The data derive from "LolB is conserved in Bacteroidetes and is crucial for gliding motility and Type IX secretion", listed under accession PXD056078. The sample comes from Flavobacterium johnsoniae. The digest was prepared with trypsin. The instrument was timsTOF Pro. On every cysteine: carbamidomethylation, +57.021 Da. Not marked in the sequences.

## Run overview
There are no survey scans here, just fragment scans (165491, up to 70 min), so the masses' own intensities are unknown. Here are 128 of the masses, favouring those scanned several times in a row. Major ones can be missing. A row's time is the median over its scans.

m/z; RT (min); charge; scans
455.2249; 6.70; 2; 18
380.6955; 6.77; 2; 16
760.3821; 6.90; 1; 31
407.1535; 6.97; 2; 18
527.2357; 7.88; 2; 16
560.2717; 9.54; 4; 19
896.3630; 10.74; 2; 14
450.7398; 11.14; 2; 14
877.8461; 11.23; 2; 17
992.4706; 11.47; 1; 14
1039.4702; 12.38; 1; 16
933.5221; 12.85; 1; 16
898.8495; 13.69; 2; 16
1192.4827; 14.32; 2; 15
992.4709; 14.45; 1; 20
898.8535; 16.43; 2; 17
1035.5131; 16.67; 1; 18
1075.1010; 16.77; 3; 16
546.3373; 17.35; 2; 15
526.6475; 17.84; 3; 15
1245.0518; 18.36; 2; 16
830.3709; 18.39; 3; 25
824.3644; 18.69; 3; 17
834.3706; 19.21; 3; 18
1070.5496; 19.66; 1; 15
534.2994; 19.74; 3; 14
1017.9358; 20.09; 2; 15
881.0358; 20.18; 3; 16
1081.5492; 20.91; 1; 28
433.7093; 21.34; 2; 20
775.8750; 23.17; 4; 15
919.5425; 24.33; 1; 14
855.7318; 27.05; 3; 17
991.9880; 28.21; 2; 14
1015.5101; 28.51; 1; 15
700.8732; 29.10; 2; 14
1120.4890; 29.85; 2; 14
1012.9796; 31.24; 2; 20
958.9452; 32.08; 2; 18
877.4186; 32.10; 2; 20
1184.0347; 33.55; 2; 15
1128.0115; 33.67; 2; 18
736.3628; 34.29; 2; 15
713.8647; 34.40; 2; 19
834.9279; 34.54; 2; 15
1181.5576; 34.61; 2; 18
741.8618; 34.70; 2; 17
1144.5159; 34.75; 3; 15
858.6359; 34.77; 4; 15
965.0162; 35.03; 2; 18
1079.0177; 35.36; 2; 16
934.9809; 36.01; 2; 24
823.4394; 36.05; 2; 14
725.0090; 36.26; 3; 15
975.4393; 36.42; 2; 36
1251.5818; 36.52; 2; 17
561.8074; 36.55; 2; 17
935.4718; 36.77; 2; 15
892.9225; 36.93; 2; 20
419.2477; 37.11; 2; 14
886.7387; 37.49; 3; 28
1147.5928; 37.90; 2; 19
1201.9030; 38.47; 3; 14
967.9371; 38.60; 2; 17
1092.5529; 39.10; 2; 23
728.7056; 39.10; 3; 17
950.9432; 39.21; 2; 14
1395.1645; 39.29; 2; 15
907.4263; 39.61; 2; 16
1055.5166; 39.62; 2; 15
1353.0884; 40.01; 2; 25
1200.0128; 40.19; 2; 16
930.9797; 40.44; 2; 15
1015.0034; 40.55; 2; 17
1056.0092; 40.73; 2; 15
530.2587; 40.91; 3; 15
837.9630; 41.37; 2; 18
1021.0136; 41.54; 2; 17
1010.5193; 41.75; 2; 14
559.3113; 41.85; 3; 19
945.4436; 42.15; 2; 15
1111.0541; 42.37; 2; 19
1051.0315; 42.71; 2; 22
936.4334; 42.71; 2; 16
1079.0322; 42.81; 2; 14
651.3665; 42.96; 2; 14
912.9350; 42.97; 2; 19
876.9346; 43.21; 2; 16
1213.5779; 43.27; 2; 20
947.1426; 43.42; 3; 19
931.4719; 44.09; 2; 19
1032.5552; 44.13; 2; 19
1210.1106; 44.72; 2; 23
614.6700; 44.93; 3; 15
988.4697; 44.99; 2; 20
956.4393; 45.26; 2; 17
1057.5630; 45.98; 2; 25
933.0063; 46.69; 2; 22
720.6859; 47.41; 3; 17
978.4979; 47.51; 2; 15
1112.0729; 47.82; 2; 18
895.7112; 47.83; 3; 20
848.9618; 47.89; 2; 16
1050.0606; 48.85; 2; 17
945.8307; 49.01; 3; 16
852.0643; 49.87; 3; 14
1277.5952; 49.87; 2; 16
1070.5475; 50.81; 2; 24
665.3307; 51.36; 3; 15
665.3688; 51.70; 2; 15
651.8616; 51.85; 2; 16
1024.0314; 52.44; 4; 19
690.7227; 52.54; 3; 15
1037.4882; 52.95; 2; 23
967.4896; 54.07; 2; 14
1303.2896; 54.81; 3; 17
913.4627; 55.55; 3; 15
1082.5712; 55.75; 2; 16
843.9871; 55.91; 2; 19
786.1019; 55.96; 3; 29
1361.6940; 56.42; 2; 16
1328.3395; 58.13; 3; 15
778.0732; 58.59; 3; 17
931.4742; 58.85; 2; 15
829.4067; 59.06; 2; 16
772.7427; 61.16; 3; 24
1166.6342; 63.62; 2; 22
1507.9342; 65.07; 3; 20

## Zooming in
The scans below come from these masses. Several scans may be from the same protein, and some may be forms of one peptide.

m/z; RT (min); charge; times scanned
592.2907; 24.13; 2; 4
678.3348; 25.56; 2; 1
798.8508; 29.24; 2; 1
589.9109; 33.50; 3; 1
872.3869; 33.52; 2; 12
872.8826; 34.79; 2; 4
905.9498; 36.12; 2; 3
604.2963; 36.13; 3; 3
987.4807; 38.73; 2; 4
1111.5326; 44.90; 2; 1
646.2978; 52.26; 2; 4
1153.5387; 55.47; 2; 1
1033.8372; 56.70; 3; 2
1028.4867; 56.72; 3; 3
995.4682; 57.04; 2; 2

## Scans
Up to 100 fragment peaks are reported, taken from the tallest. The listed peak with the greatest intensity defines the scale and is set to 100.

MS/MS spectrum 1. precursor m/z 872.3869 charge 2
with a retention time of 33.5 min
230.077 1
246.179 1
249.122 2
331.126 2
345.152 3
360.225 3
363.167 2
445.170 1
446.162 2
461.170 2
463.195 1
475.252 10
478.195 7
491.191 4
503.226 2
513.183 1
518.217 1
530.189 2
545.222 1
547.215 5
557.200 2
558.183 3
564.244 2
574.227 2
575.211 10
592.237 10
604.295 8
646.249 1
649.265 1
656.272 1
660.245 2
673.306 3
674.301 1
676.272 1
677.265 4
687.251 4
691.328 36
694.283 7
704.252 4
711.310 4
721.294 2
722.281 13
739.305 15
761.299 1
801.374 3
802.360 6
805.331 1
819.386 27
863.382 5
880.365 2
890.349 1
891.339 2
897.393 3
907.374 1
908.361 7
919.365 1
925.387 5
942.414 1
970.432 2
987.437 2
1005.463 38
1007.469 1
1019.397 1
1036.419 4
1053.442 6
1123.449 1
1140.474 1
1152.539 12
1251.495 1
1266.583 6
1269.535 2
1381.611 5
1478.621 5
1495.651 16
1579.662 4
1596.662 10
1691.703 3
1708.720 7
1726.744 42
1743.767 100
Call: FTNDNFWQSEDNVK, 0.99
Source protein: RagB/SusD domain protein (Fjoh_4815, A5FAF6)
Explained peaks: 246.179 y2 | 360.225 y3 | 475.252 y4 | 604.295 y5 | 691.328 y6 | 819.386 y7 | 1005.463 y8 | 1152.539 y9 | 1266.583 y10 | 1381.611 y11 | 1495.651 y12 | 249.122 b2 | 363.167 b3 | 478.195 b4 | 592.237 b5 | 739.305 b6 | 925.387 b7 | 1053.442 b8 | 1140.474 b9 | 1269.535 b10 | 673.306 y6-18 | 674.301 y6-17 | 801.374 y7-18 | 802.360 y7-17 | 1478.621 y12-17 | 345.152 b3-18 | 461.170 b4-17 | 574.227 b5-18 | 575.211 b5-17 | 721.294 b6-18 | 722.281 b6-17 | 907.374 b7-18 | 908.361 b7-17 | 1036.419 b8-17 | 1123.449 b9-17 | 1251.495 b10-18 | 1579.662 b13-18 | 564.244 a5 | 711.310 a6 | 897.393 a7 | 863.382 precursor-18^2+ | 1743.767 precursor | 230.077 internal-ND | 331.126 internal-TND | 445.170 internal-TNDN | 491.191 internal-NDNF

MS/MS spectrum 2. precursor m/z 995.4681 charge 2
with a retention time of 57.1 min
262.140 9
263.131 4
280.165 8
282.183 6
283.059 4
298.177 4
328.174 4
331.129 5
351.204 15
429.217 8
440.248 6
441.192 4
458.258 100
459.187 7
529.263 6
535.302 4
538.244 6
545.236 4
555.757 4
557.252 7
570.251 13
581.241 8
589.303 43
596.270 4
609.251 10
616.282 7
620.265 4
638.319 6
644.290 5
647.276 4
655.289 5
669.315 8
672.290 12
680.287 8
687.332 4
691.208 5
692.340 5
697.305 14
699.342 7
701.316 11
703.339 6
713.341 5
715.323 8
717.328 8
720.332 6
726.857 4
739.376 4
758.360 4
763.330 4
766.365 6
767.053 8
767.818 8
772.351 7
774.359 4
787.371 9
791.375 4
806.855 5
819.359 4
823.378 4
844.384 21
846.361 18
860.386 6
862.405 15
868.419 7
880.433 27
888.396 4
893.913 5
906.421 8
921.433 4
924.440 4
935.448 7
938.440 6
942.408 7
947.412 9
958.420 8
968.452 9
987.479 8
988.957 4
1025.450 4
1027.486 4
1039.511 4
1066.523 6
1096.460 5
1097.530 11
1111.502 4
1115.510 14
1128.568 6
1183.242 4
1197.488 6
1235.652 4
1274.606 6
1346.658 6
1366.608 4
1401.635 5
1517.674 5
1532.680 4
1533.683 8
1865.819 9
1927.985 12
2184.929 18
Call: VDDNLSAFTFYQMPVTAA, 0.99
Source protein: RagB/SusD domain protein (Fjoh_4815, A5FAF6)
Explained peaks: 262.140 y3 | 458.258 y5 | 589.303 y6 | 880.433 y8 | 1027.486 y9 | 1346.658 y12 | 557.252 b5 | 644.290 b6 | 715.323 b7 | 862.405 b8 | 1401.635 b12 | 1532.680 b13 | 440.248 y5-18 | 699.342 y7-18 | 1111.502 y10-17 | 697.305 b7-18 | 844.384 b8-18 | 529.263 a5 | 687.332 a7 | 280.165 internal-PVT-18 | 298.177 internal-PVT | 429.217 internal-MPVT

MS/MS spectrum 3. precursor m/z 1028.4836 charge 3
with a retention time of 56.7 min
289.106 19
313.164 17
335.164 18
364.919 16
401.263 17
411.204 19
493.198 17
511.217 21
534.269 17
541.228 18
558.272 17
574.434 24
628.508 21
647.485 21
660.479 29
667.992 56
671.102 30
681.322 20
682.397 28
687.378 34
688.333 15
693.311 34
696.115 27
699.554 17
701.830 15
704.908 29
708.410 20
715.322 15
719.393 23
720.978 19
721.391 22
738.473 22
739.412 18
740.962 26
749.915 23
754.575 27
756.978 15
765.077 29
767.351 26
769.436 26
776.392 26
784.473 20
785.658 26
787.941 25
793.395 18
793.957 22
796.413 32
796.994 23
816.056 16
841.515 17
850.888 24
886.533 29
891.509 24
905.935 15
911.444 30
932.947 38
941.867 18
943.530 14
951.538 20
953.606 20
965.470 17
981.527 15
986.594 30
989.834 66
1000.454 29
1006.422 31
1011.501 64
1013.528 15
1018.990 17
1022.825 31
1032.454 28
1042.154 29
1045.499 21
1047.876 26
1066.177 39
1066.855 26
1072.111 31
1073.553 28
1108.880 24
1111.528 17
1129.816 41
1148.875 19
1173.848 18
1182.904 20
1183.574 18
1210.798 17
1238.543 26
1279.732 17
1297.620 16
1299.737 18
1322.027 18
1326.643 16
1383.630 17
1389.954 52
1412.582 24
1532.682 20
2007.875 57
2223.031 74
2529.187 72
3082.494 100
Call: VDDNLSAFTFYQMPVTAATTNVYSWNK, 0.90
Source protein: RagB/SusD domain protein (Fjoh_4815, A5FAF6)
Explained peaks: 534.269 y4 | 796.413 y6 | 1011.501 y8 | 1183.574 y10 | 776.392 y14^2+ | 905.935 y16^2+ | 1111.528 y19^2+ | 715.322 b7 | 1532.682 b13 | 1383.630 b12-18 | 1022.825 precursor-17^3+

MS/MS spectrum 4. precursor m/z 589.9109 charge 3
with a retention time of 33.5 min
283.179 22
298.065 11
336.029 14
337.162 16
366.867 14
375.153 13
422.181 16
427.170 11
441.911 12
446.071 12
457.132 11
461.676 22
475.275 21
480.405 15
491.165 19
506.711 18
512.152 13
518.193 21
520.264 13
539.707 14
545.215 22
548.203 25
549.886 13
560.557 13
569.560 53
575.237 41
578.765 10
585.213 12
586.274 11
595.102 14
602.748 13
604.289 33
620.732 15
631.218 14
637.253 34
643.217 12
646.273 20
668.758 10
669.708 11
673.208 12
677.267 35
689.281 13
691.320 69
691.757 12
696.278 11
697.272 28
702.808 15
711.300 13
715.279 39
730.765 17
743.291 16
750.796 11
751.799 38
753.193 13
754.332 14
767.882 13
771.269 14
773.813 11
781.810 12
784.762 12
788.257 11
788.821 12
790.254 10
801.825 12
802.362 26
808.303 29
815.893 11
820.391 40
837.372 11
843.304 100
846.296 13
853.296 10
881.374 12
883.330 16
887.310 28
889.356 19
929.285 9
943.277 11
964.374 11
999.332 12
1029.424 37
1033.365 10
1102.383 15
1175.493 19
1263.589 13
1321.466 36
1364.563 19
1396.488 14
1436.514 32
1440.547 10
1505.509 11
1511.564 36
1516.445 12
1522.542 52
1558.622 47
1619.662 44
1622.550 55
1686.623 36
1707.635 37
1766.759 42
Call: FTNDNFWQSEDNVK with an aluminium ion in place of three protons (+23.958 Da); the site is not settled, 0.40
Source protein: RagB/SusD domain protein (Fjoh_4815, A5FAF6), if the peptide is right
Explained peaks: 715.279 y6 | 422.181 y7^2+ | 1029.424 y8 | 1522.542 b12 | 697.272 y6-18 | 506.711 y8-17^2+ | 637.253 y10-17^2+ | 751.799 y12-17^2+ | 801.825 y13-18^2+ | 1505.509 b12-17

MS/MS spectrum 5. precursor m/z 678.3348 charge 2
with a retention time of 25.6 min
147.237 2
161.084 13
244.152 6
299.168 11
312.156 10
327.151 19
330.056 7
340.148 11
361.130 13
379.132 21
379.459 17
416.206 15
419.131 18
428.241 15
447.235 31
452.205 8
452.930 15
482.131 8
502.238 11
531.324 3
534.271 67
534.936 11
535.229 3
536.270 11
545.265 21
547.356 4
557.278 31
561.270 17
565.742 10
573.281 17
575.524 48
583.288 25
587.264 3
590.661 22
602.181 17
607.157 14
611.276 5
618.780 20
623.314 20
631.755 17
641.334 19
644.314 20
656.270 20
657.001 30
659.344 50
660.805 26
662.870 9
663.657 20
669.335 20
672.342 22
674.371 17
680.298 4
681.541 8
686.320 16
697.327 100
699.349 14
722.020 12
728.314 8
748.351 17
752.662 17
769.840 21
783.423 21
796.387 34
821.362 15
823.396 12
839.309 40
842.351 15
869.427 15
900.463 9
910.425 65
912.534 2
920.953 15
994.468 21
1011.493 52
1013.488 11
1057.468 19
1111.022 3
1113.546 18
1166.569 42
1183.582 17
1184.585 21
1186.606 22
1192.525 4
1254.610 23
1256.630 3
Compared with scan 3, the neutral mass is about 1727.77 Da lighter. Recurring here: scan 3's y4, y8 and y10.
Call: TAATTNVYSWNK, 0.99
Source protein: RagB/SusD domain protein (Fjoh_4815, A5FAF6)
Explained peaks: 447.235 y3 | 534.271 y4 | 697.327 y5 | 796.387 y6 | 910.425 y7 | 1011.493 y8 | 1183.582 y10 | 1254.610 y11 | 659.344 b7 | 680.298 y5-17 | 994.468 y8-17 | 1166.569 y10-17 | 583.288 y10-18^2+ | 641.334 b7-18 | 1192.525 b11-17 | 669.335 precursor-18^2+ | 1184.585 y10 isotope

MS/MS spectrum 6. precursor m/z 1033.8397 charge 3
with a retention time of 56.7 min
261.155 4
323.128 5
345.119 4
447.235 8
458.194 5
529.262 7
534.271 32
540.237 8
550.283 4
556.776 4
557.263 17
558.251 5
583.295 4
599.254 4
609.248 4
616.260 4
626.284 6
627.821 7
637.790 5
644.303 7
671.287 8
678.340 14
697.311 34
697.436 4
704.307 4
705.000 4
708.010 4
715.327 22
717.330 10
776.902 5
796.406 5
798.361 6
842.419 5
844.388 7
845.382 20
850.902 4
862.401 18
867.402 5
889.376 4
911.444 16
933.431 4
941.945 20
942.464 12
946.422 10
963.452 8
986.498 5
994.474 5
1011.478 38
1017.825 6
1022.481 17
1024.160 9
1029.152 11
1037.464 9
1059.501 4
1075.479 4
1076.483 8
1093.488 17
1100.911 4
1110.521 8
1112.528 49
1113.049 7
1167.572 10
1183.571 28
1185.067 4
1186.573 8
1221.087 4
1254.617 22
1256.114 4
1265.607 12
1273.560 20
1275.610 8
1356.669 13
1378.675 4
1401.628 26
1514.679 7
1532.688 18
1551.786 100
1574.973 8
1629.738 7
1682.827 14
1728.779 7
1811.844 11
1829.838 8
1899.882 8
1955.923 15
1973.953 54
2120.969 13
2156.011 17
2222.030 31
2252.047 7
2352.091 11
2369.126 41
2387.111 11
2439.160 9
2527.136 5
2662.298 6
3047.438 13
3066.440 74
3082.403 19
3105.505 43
Against scan 3, the neutral mass is about 16.07 Da heavier. Recurring here: that scan's b7, y4, y6, y8 and y10.
Call: VDDNLSAFTFYQM[Oxidation]PVTAATTNVYSWNK, 0.90
Source protein: RagB/SusD domain protein (Fjoh_4815, A5FAF6)
Explained peaks: 261.155 y2 | 447.235 y3 | 534.271 y4 | 796.406 y6 | 1011.478 y8 | 1112.528 y9 | 556.776 y9^2+ | 1183.571 y10 | 1254.617 y11 | 627.821 y11^2+ | 678.340 y12^2+ | 1551.786 y14 | 557.263 b5 | 715.327 b7 | 862.401 b8 | 963.452 b9 | 1110.521 b10 | 1273.560 b11 | 1401.628 b12 | 994.474 y8-17 | 583.295 y10-18^2+ | 2439.160 y21-17 | 540.237 b5-17 | 626.284 b6-18 | 697.311 b7-18 | 844.388 b8-18 | 845.382 b8-17 | 946.422 b9-17 | 1093.488 b10-17 | 1899.882 b17-17 | 529.262 a5

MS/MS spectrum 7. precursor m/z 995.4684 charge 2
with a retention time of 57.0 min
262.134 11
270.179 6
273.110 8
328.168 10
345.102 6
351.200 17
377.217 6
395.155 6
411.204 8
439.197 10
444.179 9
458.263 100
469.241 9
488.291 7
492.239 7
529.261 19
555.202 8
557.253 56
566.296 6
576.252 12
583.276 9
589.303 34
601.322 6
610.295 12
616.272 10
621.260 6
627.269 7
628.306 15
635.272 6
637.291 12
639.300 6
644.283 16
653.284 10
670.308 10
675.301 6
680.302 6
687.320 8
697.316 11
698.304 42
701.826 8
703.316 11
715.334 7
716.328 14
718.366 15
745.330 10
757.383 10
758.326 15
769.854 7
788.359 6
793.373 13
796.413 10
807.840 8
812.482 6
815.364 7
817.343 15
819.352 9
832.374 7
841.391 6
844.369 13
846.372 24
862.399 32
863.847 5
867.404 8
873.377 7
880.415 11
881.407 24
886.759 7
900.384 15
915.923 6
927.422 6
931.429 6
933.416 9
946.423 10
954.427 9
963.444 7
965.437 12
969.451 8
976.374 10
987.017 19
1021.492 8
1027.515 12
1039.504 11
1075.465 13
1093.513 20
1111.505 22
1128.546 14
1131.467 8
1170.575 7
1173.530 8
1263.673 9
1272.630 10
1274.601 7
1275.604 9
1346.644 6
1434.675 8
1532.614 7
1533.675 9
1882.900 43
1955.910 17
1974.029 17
Same precursor as scan 2 and at about the same time. Shared peaks include scan 2's b5, b6, b7, b8, y5, y6, y8 and y12.
Call: VDDNLSAFTFYQMPVTAA, 0.99
Source protein: RagB/SusD domain protein (Fjoh_4815, A5FAF6)
Explained peaks: 458.263 y5 | 589.303 y6 | 880.415 y8 | 1128.546 y10 | 1275.604 y11 | 1346.644 y12 | 444.179 b4 | 557.253 b5 | 644.283 b6 | 715.334 b7 | 862.399 b8 | 963.444 b9 | 1111.505 y10-17 | 627.269 b6-17 | 697.316 b7-18 | 698.304 b7-17 | 844.369 b8-18 | 946.423 b9-17 | 1882.900 b17-18 | 529.261 a5 | 328.168 internal-MPV | 345.102 internal-DDN | 439.197 internal-FYQ

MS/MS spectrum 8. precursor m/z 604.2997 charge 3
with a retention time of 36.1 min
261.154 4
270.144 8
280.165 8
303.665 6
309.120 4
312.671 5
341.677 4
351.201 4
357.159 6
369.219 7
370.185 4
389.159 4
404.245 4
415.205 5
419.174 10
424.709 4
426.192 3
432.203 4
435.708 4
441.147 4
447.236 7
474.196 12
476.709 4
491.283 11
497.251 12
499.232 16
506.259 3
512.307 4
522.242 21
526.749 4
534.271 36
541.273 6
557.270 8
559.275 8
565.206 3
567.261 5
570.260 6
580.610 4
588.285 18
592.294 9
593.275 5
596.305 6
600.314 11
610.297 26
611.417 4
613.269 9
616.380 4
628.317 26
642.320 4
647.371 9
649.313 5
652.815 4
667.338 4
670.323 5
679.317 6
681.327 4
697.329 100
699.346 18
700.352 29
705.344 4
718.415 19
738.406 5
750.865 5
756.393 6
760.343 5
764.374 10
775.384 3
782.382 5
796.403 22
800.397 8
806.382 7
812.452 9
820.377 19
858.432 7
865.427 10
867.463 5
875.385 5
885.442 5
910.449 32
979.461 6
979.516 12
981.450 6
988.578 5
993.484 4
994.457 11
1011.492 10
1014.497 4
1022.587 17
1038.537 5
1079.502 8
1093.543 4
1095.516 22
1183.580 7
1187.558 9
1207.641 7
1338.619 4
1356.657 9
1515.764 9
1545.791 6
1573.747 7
Relative to scan 5, this peptide measures about 455.22 Da heavier. The peaks in common include scan 5's y3, y4, y5, y6, y8 and y10.
Call: QMPVTAATTNVYSWNK, 0.98
Source protein: RagB/SusD domain protein (Fjoh_4815, A5FAF6)
Explained peaks: 261.154 y2 | 447.236 y3 | 534.271 y4 | 697.329 y5 | 796.403 y6 | 910.449 y7 | 1011.492 y8 | 1183.580 y10 | 592.294 y10^2+ | 357.159 b3 | 557.270 b5 | 628.317 b6 | 699.346 b7 | 800.397 b8 | 679.317 y5-18 | 993.484 y8-18 | 994.457 y8-17 | 497.251 y8-18^2+ | 1095.516 y9-17 | 1338.619 y12-17 | 610.297 b6-18 | 681.327 b7-18 | 782.382 b8-18

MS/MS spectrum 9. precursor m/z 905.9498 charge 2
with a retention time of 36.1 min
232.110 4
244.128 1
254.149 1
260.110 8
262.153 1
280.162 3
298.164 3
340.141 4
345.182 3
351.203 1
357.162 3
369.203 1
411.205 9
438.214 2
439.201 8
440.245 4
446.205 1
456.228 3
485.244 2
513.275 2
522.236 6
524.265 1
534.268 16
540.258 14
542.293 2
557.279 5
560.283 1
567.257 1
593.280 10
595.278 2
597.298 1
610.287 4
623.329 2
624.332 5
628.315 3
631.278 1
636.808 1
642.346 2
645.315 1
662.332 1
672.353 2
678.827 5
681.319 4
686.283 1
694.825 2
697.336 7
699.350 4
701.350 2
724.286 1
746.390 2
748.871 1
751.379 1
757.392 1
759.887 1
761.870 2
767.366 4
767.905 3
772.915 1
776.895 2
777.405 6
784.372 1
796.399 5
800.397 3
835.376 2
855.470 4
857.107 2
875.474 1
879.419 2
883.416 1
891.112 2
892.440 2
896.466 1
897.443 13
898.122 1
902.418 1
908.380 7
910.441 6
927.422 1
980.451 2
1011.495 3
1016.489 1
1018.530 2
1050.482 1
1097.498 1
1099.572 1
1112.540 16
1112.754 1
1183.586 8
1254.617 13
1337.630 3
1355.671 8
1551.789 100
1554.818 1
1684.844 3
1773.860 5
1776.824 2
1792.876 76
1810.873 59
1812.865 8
The same neutral mass as scan 8, in a different charge state and at about the same time. Recurring here: that scan's b7, b8, y4, y5, y6, y7, y8 and y10.
Call: QMPVTAATTNVYSWNK, 0.99
Source protein: RagB/SusD domain protein (Fjoh_4815, A5FAF6)
Explained peaks: 534.268 y4 | 697.336 y5 | 796.399 y6 | 910.441 y7 | 1011.495 y8 | 1112.540 y9 | 1183.586 y10 | 1254.617 y11 | 1355.671 y12 | 1551.789 y14 | 260.110 b2 | 357.162 b3 | 456.228 b4 | 557.279 b5 | 628.315 b6 | 699.350 b7 | 800.397 b8 | 244.128 y2-17 | 892.440 y7-18 | 1337.630 y12-18 | 438.214 b4-18 | 439.201 b4-17 | 540.258 b5-17 | 232.110 a2 | 897.443 precursor-17^2+

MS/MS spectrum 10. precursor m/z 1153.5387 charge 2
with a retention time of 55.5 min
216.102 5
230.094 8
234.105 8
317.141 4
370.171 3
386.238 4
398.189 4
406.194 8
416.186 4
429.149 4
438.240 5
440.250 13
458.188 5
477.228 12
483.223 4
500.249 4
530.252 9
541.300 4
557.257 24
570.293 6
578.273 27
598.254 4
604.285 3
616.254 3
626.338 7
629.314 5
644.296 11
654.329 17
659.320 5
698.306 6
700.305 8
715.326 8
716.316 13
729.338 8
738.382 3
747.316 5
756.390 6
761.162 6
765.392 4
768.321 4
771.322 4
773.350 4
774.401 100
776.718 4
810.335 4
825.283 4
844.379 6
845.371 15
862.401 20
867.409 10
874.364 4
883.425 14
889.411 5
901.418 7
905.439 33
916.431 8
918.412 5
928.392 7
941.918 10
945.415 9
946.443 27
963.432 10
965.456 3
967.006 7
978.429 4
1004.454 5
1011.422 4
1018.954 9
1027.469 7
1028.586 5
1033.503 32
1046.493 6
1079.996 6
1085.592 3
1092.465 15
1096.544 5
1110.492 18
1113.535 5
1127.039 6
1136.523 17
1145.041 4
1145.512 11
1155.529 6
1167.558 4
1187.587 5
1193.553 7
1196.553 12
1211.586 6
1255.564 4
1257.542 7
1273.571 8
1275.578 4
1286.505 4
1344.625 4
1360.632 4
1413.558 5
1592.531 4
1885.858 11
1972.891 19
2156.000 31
Against scan 7, this peptide measures about 316.14 Da heavier. Shared peaks include that scan's b5, b6, b7, b8 and b9. Shifted by that mass: that scan's y5 to 774.401 (y8 here), y6 to 905.439 (y9 here), y8 to 1196.553 (y11 here).
Call: VDDNLSAFTFYQMPVTAATTN, 0.99
Source protein: RagB/SusD domain protein (Fjoh_4815, A5FAF6)
Explained peaks: 234.105 y2 | 406.194 y4 | 477.228 y5 | 578.273 y6 | 774.401 y8 | 905.439 y9 | 1033.503 y10 | 1196.553 y11 | 557.257 b5 | 644.296 b6 | 715.326 b7 | 862.401 b8 | 963.432 b9 | 1110.492 b10 | 1273.571 b11 | 216.102 y2-18 | 317.141 y3-18 | 756.390 y8-18 | 698.306 b7-17 | 844.379 b8-18 | 845.371 b8-17 | 945.415 b9-18 | 1255.564 b11-18 | 2156.000 b20-18 | 1145.041 precursor-17^2+ | 440.250 internal-PVTAA | 458.188 internal-DDNL | 541.300 internal-PVTAAT

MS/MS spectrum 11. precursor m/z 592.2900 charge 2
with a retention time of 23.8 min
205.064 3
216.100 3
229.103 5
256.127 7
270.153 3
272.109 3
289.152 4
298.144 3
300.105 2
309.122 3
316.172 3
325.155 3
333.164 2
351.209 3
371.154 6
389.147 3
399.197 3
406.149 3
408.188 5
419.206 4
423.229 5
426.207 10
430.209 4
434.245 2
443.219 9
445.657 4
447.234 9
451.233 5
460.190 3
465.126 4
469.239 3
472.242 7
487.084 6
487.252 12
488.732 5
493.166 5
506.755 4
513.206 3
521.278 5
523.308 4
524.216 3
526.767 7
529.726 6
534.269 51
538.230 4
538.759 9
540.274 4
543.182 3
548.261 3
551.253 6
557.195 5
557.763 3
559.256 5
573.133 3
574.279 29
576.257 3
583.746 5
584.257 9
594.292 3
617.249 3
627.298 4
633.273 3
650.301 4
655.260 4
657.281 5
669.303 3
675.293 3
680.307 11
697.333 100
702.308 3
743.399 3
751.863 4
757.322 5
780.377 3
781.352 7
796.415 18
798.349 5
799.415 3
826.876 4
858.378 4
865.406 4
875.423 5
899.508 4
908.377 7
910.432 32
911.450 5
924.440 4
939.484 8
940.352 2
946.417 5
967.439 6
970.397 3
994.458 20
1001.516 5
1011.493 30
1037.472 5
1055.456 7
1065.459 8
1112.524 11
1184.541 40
Against scan 5, this peptide measures about 172.09 Da lighter. The peaks in common include scan 5's y3, y4, y5 and y8. Shifted by that mass: that scan's b7 to 487.252 (b5 here).
Call: ATTNVYSWNK, 0.99
Source protein: RagB/SusD domain protein (Fjoh_4815, A5FAF6)
Explained peaks: 447.234 y3 | 534.269 y4 | 697.333 y5 | 1011.493 y8 | 487.252 b5 | 1037.472 b9 | 430.209 y3-17 | 680.307 y5-17 | 994.458 y8-17 | 548.261 y9-17^2+ | 256.127 b3-18 | 371.154 b4-17 | 469.239 b5-18 | 216.100 internal-TN

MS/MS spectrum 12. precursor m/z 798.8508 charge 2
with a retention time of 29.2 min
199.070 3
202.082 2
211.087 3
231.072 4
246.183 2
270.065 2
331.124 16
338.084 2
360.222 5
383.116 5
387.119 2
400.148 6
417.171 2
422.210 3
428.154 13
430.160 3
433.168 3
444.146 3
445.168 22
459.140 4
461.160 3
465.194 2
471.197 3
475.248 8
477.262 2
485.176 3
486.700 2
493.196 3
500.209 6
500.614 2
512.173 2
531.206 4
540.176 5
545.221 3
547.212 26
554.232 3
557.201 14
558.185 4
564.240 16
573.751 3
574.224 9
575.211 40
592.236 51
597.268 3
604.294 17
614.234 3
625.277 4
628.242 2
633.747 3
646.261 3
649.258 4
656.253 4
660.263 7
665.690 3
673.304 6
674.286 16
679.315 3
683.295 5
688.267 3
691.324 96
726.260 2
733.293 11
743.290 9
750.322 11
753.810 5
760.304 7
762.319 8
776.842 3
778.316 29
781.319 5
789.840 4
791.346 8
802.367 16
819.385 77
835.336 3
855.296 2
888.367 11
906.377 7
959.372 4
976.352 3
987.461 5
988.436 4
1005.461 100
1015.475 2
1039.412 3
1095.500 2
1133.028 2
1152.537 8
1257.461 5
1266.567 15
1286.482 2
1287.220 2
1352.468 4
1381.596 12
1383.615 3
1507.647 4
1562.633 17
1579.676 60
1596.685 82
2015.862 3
Against scan 1, this peptide measures about 147.07 Da lighter. Recurring here: that scan's y4, y5, y6, y7, y8, y9, y10 and y11. Shifted by that mass: that scan's b4 to 331.124 (b3 here), b5 to 445.168 (b4 here), b6 to 592.236 (b5 here), b7 to 778.316 (b6 here), b8 to 906.377 (b7 here).
Call: TNDNFWQSEDNVK, 0.99
Source protein: RagB/SusD domain protein (Fjoh_4815, A5FAF6)
Explained peaks: 246.183 y2 | 360.222 y3 | 475.248 y4 | 604.294 y5 | 691.324 y6 | 819.385 y7 | 1005.461 y8 | 1152.537 y9 | 1266.567 y10 | 1381.596 y11 | 331.124 b3 | 445.168 b4 | 592.236 b5 | 778.316 b6 | 906.377 b7 | 673.304 y6-18 | 802.367 y7-17 | 987.461 y8-18 | 988.436 y8-17 | 625.277 y10-17^2+ | 199.070 b2-17 | 574.224 b5-18 | 575.211 b5-17 | 760.304 b6-18 | 888.367 b7-18 | 417.171 a4 | 564.240 a5 | 750.322 a6 | 789.840 precursor-18^2+ | 1596.685 precursor

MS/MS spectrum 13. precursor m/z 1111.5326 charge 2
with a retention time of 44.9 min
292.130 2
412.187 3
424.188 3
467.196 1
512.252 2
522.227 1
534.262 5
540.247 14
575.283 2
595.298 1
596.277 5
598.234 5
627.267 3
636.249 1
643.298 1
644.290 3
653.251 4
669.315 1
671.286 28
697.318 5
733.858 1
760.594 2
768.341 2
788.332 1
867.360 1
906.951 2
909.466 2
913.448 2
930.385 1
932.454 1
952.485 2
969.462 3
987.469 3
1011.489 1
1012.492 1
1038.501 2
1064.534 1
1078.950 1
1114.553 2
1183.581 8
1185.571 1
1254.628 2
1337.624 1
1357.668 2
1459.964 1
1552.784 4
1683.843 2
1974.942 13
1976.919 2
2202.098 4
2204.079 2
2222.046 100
Against scan 9, the neutral mass is about 411.17 Da heavier. The peaks in common include scan 9's y4, y8, y10 and y11. Moved by the same mass: scan 9's b2 to 671.286 (b5 here), b3 to 768.341 (b6 here).
Call: TFYQMPVTAATTNVYSWNK, 0.99
Source protein: RagB/SusD domain protein (Fjoh_4815, A5FAF6)
Explained peaks: 534.262 y4 | 697.318 y5 | 1011.489 y8 | 1183.581 y10 | 1254.628 y11 | 987.469 y17^2+ | 412.187 b3 | 540.247 b4 | 671.286 b5 | 768.341 b6 | 1337.624 y12-18 | 669.315 y12-18^2+ | 522.227 b4-18 | 512.252 a4 | 2222.046 precursor | 1012.492 y8 isotope

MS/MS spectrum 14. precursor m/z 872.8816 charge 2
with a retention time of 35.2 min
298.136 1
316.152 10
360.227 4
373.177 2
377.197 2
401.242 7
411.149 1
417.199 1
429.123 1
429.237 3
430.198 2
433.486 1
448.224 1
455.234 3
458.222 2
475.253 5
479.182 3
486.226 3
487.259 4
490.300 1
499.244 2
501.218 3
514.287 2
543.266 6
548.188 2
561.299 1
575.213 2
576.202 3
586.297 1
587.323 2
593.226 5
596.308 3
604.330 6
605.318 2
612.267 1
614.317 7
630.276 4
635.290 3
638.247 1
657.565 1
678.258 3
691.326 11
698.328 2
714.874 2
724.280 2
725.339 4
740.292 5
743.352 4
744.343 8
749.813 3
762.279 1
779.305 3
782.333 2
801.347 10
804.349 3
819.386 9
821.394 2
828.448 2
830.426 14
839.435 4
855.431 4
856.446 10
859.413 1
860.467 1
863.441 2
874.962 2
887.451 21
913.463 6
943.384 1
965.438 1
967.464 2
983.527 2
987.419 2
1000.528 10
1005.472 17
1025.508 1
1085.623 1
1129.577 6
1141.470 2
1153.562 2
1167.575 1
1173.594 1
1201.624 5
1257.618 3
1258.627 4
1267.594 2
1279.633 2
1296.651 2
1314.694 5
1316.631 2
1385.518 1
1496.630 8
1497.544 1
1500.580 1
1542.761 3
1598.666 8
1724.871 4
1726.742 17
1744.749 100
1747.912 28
Compared with scan 1, this peptide measures about 0.99 Da heavier. Shared peaks include scan 1's y3, y4, y6, y7 and y8. Shifted by that mass: scan 1's b4 to 479.182, b5 to 593.226, b6 to 740.292, b9 to 1141.470, y12 to 1496.630.
Call: FTN[Deamidated]DNFWQSEDNVK, 0.90; FTNDN[Deamidated]FWQSEDNVK, 0.05
The doubt is over which residue is modified.
Source protein: RagB/SusD domain protein (Fjoh_4815, A5FAF6)
Explained peaks, assuming the first: 360.227 y3 | 475.253 y4 | 691.326 y6 | 819.386 y7 | 1005.472 y8 | 1496.630 y12 | 479.182 b4 | 593.226 b5 | 740.292 b6 | 1141.470 b9 | 1385.518 b11 | 1598.666 b13 | 458.222 y4-17 | 586.297 y5-18 | 575.213 b5-18 | 576.202 b5-17 | 1744.749 precursor

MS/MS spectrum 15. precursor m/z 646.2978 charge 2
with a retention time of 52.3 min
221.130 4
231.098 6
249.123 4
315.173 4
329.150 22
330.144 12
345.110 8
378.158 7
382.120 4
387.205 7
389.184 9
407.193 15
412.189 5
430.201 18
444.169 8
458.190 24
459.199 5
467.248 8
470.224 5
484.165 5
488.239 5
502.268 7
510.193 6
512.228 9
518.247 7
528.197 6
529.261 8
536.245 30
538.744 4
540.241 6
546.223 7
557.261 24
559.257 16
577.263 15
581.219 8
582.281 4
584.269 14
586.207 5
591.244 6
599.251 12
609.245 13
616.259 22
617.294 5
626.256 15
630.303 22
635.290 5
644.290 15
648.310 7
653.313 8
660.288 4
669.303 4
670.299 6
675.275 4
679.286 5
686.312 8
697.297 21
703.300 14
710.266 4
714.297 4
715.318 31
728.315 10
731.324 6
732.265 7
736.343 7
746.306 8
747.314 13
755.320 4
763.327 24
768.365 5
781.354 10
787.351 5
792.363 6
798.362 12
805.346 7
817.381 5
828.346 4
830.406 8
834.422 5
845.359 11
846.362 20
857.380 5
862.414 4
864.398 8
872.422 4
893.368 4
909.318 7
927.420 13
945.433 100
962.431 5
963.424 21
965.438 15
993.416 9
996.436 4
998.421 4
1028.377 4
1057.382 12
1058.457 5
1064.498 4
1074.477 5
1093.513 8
Compared with scan 2, this peptide measures about 698.34 Da lighter. The peaks in common include that scan's b5, b6 and b7. Shifted by that mass: scan 2's y9 to 329.150 (y2 here), y12 to 648.310 (y5 here).
Call: VDDNLSAFTFY, 0.99
Source protein: RagB/SusD domain protein (Fjoh_4815, A5FAF6)
Explained peaks: 329.150 y2 | 430.201 y3 | 577.263 y4 | 648.310 y5 | 444.169 b4 | 557.261 b5 | 644.290 b6 | 715.318 b7 | 963.424 b9 | 412.189 y3-18 | 559.257 y4-18 | 630.303 y5-18 | 830.406 y7-18 | 845.359 b8-17 | 945.433 b9-18 | 529.261 a5 | 407.193 internal-SAFT | 458.190 internal-DDNL

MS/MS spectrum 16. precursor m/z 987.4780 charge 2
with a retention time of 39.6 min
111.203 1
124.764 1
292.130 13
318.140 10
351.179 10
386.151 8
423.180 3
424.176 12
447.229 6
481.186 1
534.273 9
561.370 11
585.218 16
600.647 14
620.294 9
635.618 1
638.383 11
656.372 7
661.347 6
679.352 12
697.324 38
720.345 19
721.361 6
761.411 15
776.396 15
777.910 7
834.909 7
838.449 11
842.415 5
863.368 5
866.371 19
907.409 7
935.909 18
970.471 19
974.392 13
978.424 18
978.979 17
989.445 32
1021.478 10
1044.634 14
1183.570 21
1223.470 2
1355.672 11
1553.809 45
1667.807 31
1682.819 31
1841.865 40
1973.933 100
Relative to scan 9, the neutral mass is about 163.06 Da heavier. The peaks in common include scan 9's y4, y5, y10 and y12. Shifted by that mass: scan 9's b5 to 720.345 (b6 here).
Call: YQMPVTAATTNVYSWNK, 0.99
Source protein: RagB/SusD domain protein (Fjoh_4815, A5FAF6)
Explained peaks: 447.229 y3 | 534.273 y4 | 697.324 y5 | 1183.570 y10 | 1355.672 y12 | 776.396 y14^2+ | 1682.819 y15 | 292.130 b2 | 720.345 b6 | 978.979 precursor-17^2+

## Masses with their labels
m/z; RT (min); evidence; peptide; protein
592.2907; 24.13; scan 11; ATTNVYSWNK; RagB/SusD domain protein (A5FAF6)
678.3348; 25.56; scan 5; TAATTNVYSWNK; RagB/SusD domain protein (A5FAF6)
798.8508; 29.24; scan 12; TNDNFWQSEDNVK; RagB/SusD domain protein (A5FAF6)
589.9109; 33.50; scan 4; FTNDNFWQSEDNVK with an aluminium ion in place of three protons (+23.958 Da); the site is not settled (only a guess); RagB/SusD domain protein (A5FAF6), if the peptide is right
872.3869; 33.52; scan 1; FTNDNFWQSEDNVK; RagB/SusD domain protein (A5FAF6)
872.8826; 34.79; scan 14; FTN[Deamidated]DNFWQSEDNVK (site uncertain); RagB/SusD domain protein (A5FAF6)
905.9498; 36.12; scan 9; QMPVTAATTNVYSWNK; RagB/SusD domain protein (A5FAF6)
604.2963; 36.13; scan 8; QMPVTAATTNVYSWNK; RagB/SusD domain protein (A5FAF6)
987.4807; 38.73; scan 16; YQMPVTAATTNVYSWNK; RagB/SusD domain protein (A5FAF6)
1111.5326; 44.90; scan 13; TFYQMPVTAATTNVYSWNK; RagB/SusD domain protein (A5FAF6)
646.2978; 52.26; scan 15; VDDNLSAFTFY; RagB/SusD domain protein (A5FAF6)
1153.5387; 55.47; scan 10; VDDNLSAFTFYQMPVTAATTN; RagB/SusD domain protein (A5FAF6)
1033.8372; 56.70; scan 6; VDDNLSAFTFYQM[Oxidation]PVTAATTNVYSWNK; RagB/SusD domain protein (A5FAF6)
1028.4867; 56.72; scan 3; VDDNLSAFTFYQMPVTAATTNVYSWNK; RagB/SusD domain protein (A5FAF6)
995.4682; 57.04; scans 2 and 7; VDDNLSAFTFYQMPVTAA; RagB/SusD domain protein (A5FAF6)

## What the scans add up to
- Scans 1, 2, 3, 5, 6, 7, 8, 9, 10, 11, 12, 13, 14, 15 and 16: 11 peptides of RagB/SusD domain protein (Fjoh_4815, A5FAF6). These scans cover residues 38-51 and 84-110 of its 577 residues. Scan 4 may belong here too.